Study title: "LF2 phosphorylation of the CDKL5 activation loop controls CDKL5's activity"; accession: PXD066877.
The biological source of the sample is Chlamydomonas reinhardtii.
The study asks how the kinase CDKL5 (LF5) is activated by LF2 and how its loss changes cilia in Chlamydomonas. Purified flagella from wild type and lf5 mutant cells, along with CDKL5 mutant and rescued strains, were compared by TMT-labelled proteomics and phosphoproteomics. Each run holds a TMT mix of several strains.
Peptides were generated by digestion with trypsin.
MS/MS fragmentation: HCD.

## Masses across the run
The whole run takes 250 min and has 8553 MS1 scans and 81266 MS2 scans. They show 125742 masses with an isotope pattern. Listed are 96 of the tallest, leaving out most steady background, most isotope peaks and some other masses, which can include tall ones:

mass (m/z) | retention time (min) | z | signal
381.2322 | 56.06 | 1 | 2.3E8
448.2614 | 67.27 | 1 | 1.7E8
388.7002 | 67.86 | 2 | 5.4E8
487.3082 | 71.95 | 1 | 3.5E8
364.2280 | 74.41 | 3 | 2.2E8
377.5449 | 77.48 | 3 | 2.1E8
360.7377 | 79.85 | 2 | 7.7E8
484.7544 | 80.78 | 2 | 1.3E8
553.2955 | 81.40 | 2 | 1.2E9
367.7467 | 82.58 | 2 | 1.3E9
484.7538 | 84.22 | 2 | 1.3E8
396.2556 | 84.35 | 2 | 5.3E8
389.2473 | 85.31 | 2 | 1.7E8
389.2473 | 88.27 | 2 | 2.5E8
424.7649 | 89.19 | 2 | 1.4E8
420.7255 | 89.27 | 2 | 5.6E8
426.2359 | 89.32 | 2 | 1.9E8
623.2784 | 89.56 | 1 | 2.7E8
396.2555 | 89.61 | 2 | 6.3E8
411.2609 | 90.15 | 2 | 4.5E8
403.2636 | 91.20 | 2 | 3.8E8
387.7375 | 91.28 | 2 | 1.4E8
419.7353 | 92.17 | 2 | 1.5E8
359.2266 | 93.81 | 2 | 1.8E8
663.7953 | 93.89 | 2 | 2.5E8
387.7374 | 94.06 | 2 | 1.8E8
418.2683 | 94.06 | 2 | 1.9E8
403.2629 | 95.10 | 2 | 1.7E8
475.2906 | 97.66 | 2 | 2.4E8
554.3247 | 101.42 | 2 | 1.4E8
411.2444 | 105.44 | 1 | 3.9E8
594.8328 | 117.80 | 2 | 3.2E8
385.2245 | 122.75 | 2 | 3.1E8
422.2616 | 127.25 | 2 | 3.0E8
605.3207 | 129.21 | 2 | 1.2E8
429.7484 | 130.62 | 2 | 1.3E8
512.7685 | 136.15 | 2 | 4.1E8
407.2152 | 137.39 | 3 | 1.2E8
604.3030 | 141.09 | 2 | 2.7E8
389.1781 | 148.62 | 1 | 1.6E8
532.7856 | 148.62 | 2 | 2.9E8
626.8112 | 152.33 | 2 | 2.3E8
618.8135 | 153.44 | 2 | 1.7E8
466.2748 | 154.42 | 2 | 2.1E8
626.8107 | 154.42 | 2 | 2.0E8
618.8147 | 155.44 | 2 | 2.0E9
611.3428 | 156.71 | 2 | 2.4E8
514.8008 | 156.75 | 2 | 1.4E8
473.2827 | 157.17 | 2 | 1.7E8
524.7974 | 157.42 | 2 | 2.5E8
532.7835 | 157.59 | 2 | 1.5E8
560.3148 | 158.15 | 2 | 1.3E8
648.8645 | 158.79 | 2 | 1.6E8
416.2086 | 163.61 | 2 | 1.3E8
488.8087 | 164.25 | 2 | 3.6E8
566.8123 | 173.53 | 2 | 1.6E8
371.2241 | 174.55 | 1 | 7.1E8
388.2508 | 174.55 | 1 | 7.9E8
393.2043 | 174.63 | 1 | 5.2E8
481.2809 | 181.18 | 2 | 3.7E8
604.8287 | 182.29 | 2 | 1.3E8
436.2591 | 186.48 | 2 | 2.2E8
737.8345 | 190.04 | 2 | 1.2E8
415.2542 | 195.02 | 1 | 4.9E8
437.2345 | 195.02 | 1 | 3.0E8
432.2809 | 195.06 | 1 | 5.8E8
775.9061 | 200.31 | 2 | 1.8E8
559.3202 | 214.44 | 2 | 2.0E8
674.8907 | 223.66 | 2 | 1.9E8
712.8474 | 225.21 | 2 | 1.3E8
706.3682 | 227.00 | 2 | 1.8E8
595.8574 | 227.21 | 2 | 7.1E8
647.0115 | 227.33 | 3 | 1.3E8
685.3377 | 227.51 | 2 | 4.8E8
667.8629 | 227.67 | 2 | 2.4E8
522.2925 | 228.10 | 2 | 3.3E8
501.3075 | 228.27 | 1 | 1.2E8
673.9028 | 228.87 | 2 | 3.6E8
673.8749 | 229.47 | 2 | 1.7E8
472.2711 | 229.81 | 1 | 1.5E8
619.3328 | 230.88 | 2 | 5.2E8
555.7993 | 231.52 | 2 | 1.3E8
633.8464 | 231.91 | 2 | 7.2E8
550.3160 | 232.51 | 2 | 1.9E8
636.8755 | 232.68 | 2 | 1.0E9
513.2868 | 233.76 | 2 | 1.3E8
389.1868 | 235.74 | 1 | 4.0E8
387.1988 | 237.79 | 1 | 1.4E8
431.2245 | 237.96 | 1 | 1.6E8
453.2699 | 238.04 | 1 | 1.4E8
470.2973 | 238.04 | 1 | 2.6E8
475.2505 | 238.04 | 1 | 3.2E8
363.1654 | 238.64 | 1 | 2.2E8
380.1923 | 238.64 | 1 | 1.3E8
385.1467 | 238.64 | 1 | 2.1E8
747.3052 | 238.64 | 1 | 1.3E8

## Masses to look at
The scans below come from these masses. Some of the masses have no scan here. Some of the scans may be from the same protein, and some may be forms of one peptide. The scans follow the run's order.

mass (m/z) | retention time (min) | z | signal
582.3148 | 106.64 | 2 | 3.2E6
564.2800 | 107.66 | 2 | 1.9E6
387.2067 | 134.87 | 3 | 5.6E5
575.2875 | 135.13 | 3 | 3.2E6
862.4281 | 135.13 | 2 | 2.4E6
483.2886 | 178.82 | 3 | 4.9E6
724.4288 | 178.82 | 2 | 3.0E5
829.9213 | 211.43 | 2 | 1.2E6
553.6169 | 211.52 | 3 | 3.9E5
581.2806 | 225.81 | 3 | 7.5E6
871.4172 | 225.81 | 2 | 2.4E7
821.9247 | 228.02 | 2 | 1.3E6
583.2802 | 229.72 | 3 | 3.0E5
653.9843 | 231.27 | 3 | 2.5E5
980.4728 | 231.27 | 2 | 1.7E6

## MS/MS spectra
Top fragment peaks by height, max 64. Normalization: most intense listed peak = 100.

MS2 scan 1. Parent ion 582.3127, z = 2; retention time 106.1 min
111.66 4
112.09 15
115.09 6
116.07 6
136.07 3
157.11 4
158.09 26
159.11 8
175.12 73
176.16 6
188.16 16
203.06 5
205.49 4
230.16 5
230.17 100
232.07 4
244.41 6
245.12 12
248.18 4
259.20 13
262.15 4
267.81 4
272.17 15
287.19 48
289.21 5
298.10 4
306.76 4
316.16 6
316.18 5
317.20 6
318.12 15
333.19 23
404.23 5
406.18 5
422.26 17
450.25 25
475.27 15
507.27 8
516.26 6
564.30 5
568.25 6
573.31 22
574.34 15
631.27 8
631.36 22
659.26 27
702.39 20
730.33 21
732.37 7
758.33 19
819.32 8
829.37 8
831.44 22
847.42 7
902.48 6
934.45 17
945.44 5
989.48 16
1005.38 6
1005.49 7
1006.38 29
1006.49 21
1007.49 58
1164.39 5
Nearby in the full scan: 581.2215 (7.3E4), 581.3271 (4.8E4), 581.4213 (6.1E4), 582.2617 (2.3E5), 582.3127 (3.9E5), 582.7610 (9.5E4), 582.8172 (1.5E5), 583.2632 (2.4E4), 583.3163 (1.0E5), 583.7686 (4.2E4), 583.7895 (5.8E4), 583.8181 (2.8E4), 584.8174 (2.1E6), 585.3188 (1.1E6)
Proposed peptide: (+229.16)-SSAVGAEASR, probability 98%
Labelled peaks: 175.12 = y1+; 262.15 = y2+; 333.19 = y3+; 847.42 = y9+; 317.20 = b1+; 404.23 = b2+; 475.27 = b3+; 574.34 = b4+; 631.36 = b5+; 702.39 = b6+; 831.44 = b7+; 902.48 = b8+; 157.11 = y1-H2O+; 158.09 = y1-NH3+; 245.12 = y2-NH3+; 316.16 = y3-NH3+; 289.21 = a1+; 573.31 = p-H2O++; 112.09 = immonium R-NH3; 230.17 = intact tag

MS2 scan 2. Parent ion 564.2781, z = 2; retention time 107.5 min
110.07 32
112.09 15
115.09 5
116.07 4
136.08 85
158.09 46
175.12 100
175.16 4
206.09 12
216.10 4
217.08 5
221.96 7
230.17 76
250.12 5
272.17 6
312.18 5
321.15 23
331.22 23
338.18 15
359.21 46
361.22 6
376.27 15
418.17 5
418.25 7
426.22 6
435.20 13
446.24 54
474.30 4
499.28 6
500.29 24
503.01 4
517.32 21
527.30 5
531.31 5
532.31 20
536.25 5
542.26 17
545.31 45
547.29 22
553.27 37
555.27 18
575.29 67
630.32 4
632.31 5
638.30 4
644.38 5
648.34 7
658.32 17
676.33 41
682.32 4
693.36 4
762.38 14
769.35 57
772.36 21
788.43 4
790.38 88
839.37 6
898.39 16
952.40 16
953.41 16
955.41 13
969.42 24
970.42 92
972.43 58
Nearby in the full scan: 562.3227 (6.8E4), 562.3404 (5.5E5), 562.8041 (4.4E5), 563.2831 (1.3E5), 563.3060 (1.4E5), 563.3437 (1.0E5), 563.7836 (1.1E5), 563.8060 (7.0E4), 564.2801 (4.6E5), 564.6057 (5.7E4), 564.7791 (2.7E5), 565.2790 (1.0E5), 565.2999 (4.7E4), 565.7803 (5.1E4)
Proposed peptide: (+229.16)-ESETNYR, probability 99%
Labelled peaks: 175.12 = y1+; 338.18 = y2+; 553.27 = y4+; 682.32 = y5+; 769.35 = y6+; 359.21 = b1+; 446.24 = b2+; 575.29 = b3+; 676.33 = b4+; 790.38 = b5+; 158.09 = y1-NH3+; 321.15 = y2-NH3+; 435.20 = y3-NH3+; 536.25 = y4-NH3+; 658.32 = b4-H2O+; 772.36 = b5-H2O+; 331.22 = a1+; 418.25 = a2+; 547.29 = a3+; 648.34 = a4+; 762.38 = a5+; 555.27 = p-H2O++; 216.10 = int(TN); 217.08 = int(SE); 112.09 = immonium R-NH3; 136.08 = immonium Y; 230.17 = intact tag

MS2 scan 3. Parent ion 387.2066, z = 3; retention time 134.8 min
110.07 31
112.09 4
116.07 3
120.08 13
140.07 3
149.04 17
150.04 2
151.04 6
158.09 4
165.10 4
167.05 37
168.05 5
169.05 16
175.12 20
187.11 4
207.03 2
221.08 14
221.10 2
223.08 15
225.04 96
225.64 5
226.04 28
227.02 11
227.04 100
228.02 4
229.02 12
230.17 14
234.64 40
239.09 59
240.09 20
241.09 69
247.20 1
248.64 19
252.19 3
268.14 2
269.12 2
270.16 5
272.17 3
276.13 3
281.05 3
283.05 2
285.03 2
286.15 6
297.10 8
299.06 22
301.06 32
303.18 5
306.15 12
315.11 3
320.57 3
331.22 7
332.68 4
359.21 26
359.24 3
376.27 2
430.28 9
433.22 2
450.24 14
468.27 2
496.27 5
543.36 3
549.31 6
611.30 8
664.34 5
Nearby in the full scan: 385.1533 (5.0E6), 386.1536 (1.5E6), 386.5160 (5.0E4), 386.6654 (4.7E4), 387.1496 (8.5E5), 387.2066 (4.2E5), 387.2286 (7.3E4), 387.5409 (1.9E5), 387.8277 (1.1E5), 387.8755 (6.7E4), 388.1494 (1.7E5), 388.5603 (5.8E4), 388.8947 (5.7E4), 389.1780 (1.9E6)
Proposed peptide: (+229.16)-EHDVFQR, probability 99%
Labelled peaks: 175.12 = y1+; 303.18 = y2+; 450.24 = y3+; 549.31 = y4+; 664.34 = y5+; 359.21 = b1+; 496.27 = b2+; 248.64 = b2++; 611.30 = b3+; 306.15 = b3++; 158.09 = y1-NH3+; 286.15 = y2-NH3+; 433.22 = y3-NH3+; 331.22 = a1+; 468.27 = a2+; 110.07 = immonium H; 112.09 = immonium R-NH3; 120.08 = immonium F; 230.17 = intact tag

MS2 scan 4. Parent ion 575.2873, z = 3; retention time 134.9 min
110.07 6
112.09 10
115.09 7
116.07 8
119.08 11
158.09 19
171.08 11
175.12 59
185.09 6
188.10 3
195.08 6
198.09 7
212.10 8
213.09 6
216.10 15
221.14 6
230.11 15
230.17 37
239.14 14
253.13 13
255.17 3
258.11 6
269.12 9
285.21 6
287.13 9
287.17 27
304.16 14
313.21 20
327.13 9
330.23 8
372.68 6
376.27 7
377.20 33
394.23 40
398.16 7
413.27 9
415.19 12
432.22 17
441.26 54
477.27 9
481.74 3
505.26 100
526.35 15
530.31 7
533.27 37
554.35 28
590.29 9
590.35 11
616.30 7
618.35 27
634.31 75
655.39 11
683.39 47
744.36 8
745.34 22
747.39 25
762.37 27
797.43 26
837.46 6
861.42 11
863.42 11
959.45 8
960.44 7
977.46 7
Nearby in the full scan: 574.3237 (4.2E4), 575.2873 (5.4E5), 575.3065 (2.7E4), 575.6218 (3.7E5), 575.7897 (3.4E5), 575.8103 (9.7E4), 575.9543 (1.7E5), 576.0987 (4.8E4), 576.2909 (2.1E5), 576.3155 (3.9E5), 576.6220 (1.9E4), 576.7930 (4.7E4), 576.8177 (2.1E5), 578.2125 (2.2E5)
Proposed peptide: (+229.16)-M(+15.99)QLENTQTTQER, probability 99%
Labelled peaks: 175.12 = y1+; 304.16 = y2+; 432.22 = y3+; 533.27 = y4+; 634.31 = y5+; 762.37 = y6+; 863.42 = y7+; 977.46 = y8+; 377.20 = b1+; 505.26 = b2+; 618.35 = b3+; 747.39 = b4+; 861.42 = b5+; 158.09 = y1-NH3+; 287.13 = y2-NH3+; 415.19 = y3-NH3+; 616.30 = y5-H2O+; 744.36 = y6-H2O+; 745.34 = y6-NH3+; 372.68 = y6-H2O++; 959.45 = y8-H2O+; 960.44 = y8-NH3+; 441.26 = b2-CH4SO+; 554.35 = b3-CH4SO+; 683.39 = b4-CH4SO+; 797.43 = b5-CH4SO+; 477.27 = a2+; 590.35 = a3+; 188.10 = int(NT-CO); 198.09 = int(NT-H2O); 212.10 = int(TQ-H2O); 216.10 = int(NT); 230.11 = int(TQ); 258.11 = int(QE); 112.09 = immonium R-NH3; 230.17 = intact tag

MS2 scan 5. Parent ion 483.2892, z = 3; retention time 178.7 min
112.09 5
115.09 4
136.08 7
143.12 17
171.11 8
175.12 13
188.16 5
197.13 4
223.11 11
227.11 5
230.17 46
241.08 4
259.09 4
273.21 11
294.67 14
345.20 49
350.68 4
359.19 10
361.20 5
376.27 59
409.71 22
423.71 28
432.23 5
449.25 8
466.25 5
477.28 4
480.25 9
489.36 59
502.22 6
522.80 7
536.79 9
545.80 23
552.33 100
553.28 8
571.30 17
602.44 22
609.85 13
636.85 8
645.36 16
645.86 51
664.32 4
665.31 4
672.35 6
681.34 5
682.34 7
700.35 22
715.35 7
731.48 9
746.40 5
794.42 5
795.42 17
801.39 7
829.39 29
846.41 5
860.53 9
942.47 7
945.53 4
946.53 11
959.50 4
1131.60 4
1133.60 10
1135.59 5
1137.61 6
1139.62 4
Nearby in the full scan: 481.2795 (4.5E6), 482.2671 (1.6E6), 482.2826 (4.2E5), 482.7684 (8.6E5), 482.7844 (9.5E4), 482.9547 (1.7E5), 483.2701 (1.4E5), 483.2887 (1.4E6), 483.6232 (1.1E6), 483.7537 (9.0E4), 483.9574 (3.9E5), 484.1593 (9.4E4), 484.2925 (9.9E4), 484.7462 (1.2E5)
Proposed peptide: (+229.16)-DSREEILK(+229.16), probability 99%
Labelled peaks: 376.27 = y1+; 489.36 = y2+; 602.44 = y3+; 731.48 = y4+; 860.53 = y5+; 552.33 = y7++; 345.20 = b1+; 432.23 = b2+; 294.67 = b3++; 359.19 = b4++; 846.41 = b5+; 423.71 = b5++; 959.50 = b6+; 480.25 = b6++; 536.79 = b7++; 571.30 = b3-NH3+; 700.35 = b4-NH3+; 350.68 = b4-NH3++; 829.39 = b5-NH3+; 942.47 = b6-NH3+; 477.28 = p-H2O+++; 241.08 = int(EE-H2O); 259.09 = int(EE); 502.22 = int(SREE); 112.09 = immonium R-NH3; 230.17 = intact tag

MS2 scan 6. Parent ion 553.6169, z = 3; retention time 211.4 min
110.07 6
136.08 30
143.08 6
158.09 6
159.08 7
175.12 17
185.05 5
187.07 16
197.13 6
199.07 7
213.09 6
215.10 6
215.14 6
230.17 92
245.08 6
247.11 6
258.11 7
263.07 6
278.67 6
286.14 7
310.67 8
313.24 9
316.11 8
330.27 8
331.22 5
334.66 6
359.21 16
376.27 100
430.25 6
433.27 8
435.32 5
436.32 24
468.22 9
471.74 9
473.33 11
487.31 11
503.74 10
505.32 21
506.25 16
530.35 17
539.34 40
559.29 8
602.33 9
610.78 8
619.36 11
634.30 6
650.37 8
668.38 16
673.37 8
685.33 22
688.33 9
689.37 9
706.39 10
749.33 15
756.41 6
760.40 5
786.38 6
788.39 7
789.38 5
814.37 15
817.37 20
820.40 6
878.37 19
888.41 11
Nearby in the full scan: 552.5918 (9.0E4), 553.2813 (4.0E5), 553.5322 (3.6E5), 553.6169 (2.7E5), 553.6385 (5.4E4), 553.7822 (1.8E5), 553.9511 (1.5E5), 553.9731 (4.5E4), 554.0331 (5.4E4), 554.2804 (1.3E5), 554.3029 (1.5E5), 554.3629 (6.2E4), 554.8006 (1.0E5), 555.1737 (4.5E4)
Proposed peptide: (+229.16)-EM(+15.99)QDELEYK(+229.16), probability 99%
Labelled peaks: 376.27 = y1+; 539.34 = y2+; 668.38 = y3+; 359.21 = b1+; 506.25 = b2+; 634.30 = b3+; 749.33 = b4+; 878.37 = b5+; 650.37 = y3-H2O+; 685.33 = b4-CH4SO+; 814.37 = b5-CH4SO+; 331.22 = a1+; 136.08 = immonium Y; 230.17 = intact tag

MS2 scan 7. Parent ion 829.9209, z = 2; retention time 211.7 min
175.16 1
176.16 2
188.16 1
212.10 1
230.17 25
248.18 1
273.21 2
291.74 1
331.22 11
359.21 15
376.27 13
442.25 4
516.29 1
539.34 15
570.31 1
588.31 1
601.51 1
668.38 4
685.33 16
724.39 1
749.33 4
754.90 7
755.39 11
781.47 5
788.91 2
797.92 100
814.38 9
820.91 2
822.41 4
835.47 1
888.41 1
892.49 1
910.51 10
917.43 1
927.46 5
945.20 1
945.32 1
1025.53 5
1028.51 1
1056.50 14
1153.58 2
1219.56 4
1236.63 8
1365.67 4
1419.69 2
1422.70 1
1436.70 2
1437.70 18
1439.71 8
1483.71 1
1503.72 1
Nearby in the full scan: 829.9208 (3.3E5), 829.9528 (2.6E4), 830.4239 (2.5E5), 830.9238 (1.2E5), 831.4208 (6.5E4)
Same neutral mass as scan 6, at another charge and at about the same time. Recurring here: scan 6's b1+, b4+, y1+, y2+ and y3+.
Proposed peptide: (+229.16)-EM(+15.99)QDELEYK(+229.16), probability 99%
Labelled peaks: 376.27 = y1+; 539.34 = y2+; 668.38 = y3+; 781.47 = y4+; 910.51 = y5+; 1025.53 = y6+; 1153.58 = y7+; 359.21 = b1+; 749.33 = b4+; 892.49 = y5-H2O+; 1236.63 = y8-CH4SO+; 442.25 = b2-CH4SO+; 570.31 = b3-CH4SO+; 685.33 = b4-CH4SO+; 814.38 = b5-CH4SO+; 927.46 = b6-CH4SO+; 1056.50 = b7-CH4SO+; 1219.56 = b8-CH4SO+; 331.22 = a1+; 797.92 = p-CH4SO++; 820.91 = p-H2O++; 230.17 = intact tag

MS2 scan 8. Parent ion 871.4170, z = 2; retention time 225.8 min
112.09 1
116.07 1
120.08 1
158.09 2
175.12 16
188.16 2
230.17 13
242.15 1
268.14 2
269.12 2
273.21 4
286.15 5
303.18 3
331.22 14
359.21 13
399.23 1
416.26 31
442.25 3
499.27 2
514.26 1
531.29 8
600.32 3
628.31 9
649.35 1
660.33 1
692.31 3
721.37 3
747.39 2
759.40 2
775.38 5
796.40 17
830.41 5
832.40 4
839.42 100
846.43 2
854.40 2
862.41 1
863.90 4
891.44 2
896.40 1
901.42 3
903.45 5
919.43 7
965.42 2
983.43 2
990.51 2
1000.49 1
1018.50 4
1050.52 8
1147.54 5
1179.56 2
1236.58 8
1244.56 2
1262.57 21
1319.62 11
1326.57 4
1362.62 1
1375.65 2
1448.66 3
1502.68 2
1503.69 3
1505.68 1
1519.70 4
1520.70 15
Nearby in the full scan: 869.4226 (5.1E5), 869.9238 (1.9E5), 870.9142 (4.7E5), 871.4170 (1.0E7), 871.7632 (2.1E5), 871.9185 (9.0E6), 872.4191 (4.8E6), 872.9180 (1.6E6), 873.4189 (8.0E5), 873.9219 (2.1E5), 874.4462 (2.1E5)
Proposed peptide: (+229.16)-EM(+15.99)GEFGSVEDIQR, probability 99%
Labelled peaks: 175.12 = y1+; 303.18 = y2+; 416.26 = y3+; 531.29 = y4+; 660.33 = y5+; 759.40 = y6+; 846.43 = y7+; 903.45 = y8+; 1050.52 = y9+; 1179.56 = y10+; 1236.58 = y11+; 359.21 = b1+; 692.31 = b4+; 896.40 = b6+; 983.43 = b7+; 1326.57 = b10+; 158.09 = y1-NH3+; 286.15 = y2-NH3+; 399.23 = y3-NH3+; 514.26 = y4-NH3+; 1319.62 = y12-CH4SO+; 442.25 = b2-CH4SO+; 499.27 = b3-CH4SO+; 628.31 = b4-CH4SO+; 775.38 = b5-CH4SO+; 832.40 = b6-CH4SO+; 919.43 = b7-CH4SO+; 965.42 = b7-H2O+; 1018.50 = b8-CH4SO+; 1147.54 = b9-CH4SO+; 1262.57 = b10-CH4SO+; 1375.65 = b11-CH4SO+; 331.22 = a1+; 839.42 = p-CH4SO++; 862.41 = p-H2O++; 112.09 = immonium R-NH3; 120.08 = immonium F; 230.17 = intact tag

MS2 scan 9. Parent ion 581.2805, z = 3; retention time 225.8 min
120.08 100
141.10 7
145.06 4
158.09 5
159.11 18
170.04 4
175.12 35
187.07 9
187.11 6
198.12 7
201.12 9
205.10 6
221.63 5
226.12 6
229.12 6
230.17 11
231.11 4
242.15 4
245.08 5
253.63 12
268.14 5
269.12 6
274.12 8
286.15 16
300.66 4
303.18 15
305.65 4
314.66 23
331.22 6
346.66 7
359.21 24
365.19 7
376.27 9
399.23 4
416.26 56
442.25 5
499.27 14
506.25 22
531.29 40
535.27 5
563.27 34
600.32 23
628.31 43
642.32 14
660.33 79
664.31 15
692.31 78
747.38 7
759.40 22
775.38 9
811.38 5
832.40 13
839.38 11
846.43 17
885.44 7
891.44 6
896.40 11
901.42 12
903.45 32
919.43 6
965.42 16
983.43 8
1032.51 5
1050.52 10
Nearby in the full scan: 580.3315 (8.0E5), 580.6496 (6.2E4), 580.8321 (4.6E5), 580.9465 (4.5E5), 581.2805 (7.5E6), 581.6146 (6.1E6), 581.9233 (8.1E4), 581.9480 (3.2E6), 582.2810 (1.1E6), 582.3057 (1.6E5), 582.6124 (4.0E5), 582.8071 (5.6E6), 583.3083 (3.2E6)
Same neutral mass as scan 8, in a different charge state and at about the same time. Shared peaks include scan 8's y2+, y3+, y4+, y5+, y6+, y7+, y8+ and y9+.
Proposed peptide: (+229.16)-EM(+15.99)GEFGSVEDIQR, probability 99%
Labelled peaks: 175.12 = y1+; 303.18 = y2+; 416.26 = y3+; 531.29 = y4+; 660.33 = y5+; 759.40 = y6+; 846.43 = y7+; 903.45 = y8+; 1050.52 = y9+; 359.21 = b1+; 506.25 = b2+; 563.27 = b3+; 692.31 = b4+; 839.38 = b5+; 896.40 = b6+; 983.43 = b7+; 158.09 = y1-NH3+; 286.15 = y2-NH3+; 399.23 = y3-NH3+; 642.32 = y5-H2O+; 885.44 = y8-H2O+; 1032.51 = y9-H2O+; 442.25 = b2-CH4SO+; 499.27 = b3-CH4SO+; 628.31 = b4-CH4SO+; 775.38 = b5-CH4SO+; 832.40 = b6-CH4SO+; 919.43 = b7-CH4SO+; 965.42 = b7-H2O+; 331.22 = a1+; 535.27 = a3+; 664.31 = a4+; 811.38 = a5+; 145.06 = int(GS); 159.11 = int(SV-CO); 187.07 = int(GE); 187.11 = int(SV); 201.12 = int(VE-CO); 205.10 = int(FG); 229.12 = int(VE); 242.15 = int(IQ); 245.08 = int(ED); 120.08 = immonium F; 230.17 = intact tag

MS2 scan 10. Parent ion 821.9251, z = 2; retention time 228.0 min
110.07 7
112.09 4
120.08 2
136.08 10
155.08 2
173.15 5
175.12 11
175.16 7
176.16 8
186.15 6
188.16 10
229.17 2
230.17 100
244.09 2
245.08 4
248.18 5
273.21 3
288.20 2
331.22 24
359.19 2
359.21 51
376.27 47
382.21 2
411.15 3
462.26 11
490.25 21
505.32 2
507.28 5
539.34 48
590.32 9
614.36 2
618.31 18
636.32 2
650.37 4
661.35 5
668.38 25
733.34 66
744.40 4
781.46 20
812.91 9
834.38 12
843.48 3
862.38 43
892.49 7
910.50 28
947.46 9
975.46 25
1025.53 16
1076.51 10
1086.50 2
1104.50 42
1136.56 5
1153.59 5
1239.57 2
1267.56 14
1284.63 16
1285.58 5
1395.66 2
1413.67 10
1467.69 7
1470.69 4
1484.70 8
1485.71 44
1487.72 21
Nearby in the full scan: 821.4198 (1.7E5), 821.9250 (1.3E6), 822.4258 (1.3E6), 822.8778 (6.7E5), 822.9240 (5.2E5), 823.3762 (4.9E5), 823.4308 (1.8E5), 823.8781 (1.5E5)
Compared with scan 7, this peptide measures about 15.99 Da lighter. Recurring here: that scan's b1+, y1+, y2+, y3+, y4+, y5+, y6+ and y7+. Moved by the same mass: that scan's b4+ to 733.34.
Proposed peptide: (+229.16)-EMQDELEYK(+229.16), probability 99%
Labelled peaks: 376.27 = y1+; 539.34 = y2+; 668.38 = y3+; 781.46 = y4+; 910.50 = y5+; 1025.53 = y6+; 1153.59 = y7+; 1284.63 = y8+; 359.21 = b1+; 490.25 = b2+; 618.31 = b3+; 733.34 = b4+; 862.38 = b5+; 975.46 = b6+; 1104.50 = b7+; 1267.56 = b8+; 650.37 = y3-H2O+; 892.49 = y5-H2O+; 1136.56 = y7-NH3+; 1086.50 = b7-H2O+; 331.22 = a1+; 462.26 = a2+; 590.32 = a3+; 834.38 = a5+; 947.46 = a6+; 1076.51 = a7+; 1239.57 = a8+; 812.91 = p-H2O++; 244.09 = int(QD); 245.08 = int(DE); 136.08 = immonium Y; 230.17 = intact tag

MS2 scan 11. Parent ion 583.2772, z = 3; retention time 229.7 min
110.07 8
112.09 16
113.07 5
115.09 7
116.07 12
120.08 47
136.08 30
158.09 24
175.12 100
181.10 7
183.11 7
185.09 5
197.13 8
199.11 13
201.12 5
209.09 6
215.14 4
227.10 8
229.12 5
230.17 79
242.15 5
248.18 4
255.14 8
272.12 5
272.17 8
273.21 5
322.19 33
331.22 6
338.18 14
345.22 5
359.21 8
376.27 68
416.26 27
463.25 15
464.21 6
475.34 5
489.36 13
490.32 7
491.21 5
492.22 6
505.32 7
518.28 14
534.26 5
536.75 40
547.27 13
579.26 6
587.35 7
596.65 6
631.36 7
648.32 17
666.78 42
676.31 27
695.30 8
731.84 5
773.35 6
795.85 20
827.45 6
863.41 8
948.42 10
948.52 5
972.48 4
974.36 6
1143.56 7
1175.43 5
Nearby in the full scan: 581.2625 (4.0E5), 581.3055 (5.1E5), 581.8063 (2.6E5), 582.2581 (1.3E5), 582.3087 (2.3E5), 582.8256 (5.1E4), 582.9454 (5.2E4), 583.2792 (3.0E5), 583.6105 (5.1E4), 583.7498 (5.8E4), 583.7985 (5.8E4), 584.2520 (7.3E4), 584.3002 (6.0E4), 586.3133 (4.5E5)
Proposed peptide: no peptide assigned

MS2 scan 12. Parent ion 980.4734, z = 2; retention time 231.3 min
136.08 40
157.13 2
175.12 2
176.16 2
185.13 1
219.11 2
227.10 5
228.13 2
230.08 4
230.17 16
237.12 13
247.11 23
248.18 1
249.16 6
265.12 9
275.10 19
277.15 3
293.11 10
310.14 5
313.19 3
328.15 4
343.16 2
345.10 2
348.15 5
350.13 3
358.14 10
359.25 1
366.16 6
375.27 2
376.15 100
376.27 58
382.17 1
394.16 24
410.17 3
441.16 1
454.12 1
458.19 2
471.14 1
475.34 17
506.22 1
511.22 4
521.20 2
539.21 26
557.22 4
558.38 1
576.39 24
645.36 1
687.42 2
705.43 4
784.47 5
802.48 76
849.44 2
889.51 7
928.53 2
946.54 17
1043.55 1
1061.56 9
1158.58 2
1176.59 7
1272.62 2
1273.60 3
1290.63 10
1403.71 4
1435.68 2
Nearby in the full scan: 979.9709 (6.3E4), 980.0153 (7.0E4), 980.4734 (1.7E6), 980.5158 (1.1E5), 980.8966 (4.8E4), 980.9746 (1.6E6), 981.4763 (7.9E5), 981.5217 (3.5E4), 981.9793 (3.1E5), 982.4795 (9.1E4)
Proposed peptide: (+42.01)-SYTYLNDDGSPETVK(+229.16), probability 99%
Labelled peaks: 376.27 = y1+; 475.34 = y2+; 576.39 = y3+; 705.43 = y4+; 802.48 = y5+; 889.51 = y6+; 946.54 = y7+; 1061.56 = y8+; 1176.59 = y9+; 1290.63 = y10+; 1403.71 = y11+; 293.11 = b2+; 394.16 = b3+; 557.22 = b4+; 359.25 = y1-NH3+; 558.38 = y3-H2O+; 687.42 = y4-H2O+; 784.47 = y5-H2O+; 928.53 = y7-H2O+; 1043.55 = y8-H2O+; 1158.58 = y9-H2O+; 1272.62 = y10-H2O+; 1273.60 = y10-NH3+; 275.10 = b2-H2O+; 376.15 = b3-H2O+; 539.21 = b4-H2O+; 265.12 = a2+; 366.16 = a3+; 227.10 = int(PE); 228.13 = int(LN); 249.16 = int(YL-CO); 277.15 = int(YL); 310.14 = int(PET-H2O); 328.15 = int(PET); 343.16 = int(LND); 345.10 = int(NDD); 458.19 = int(LNDD); 506.22 = int(YLND); 136.08 = immonium Y; 230.17 = intact tag

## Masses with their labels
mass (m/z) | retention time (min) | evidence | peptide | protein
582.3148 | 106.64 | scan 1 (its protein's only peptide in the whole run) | (+229.16)-SSAVGAEASR | Uncharacterized protein (A0A2K3DE24) (rests on one peptide)
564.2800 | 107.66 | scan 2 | (+229.16)-ESETNYR | IFT74
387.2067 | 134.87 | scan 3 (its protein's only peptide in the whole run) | (+229.16)-EHDVFQR | DnaJ-like protein (A0A2K3CNY6) (rests on one peptide)
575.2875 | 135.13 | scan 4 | (+229.16)-M(+15.99)QLENTQTTQER | IFT74
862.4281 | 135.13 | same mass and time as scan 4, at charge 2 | (+229.16)-M(+15.99)QLENTQTTQER | IFT74
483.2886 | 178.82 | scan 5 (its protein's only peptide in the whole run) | (+229.16)-DSREEILK(+229.16) | Caltractin (P05434) (rests on one peptide)
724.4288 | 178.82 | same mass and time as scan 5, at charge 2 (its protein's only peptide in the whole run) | (+229.16)-DSREEILK(+229.16) | Caltractin (P05434) (rests on one peptide)
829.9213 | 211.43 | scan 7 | (+229.16)-EM(+15.99)QDELEYK(+229.16) | IFT74
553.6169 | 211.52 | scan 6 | (+229.16)-EM(+15.99)QDELEYK(+229.16) | IFT74
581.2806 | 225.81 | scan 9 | (+229.16)-EM(+15.99)GEFGSVEDIQR | IFT74
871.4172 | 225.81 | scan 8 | (+229.16)-EM(+15.99)GEFGSVEDIQR | IFT74
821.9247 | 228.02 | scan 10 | (+229.16)-EMQDELEYK(+229.16) | IFT74
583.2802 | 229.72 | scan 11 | no label | -
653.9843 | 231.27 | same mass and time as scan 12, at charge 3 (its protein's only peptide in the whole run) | (+42.01)-SYTYLNDDGSPETVK(+229.16) | V-type proton ATPase subunit H (A8HQ97) (rests on one peptide)
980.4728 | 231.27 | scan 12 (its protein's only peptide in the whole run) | (+42.01)-SYTYLNDDGSPETVK(+229.16) | V-type proton ATPase subunit H (A8HQ97) (rests on one peptide)

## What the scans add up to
- Scans 2, 4, 6, 7, 8, 9 and 10: 4 peptides of Intraflagellar transport protein 74 (IFT74, Q6RCE1). These scans cover residues 466-474, 476-487, 526-538 and 613-619 of its 641 residues.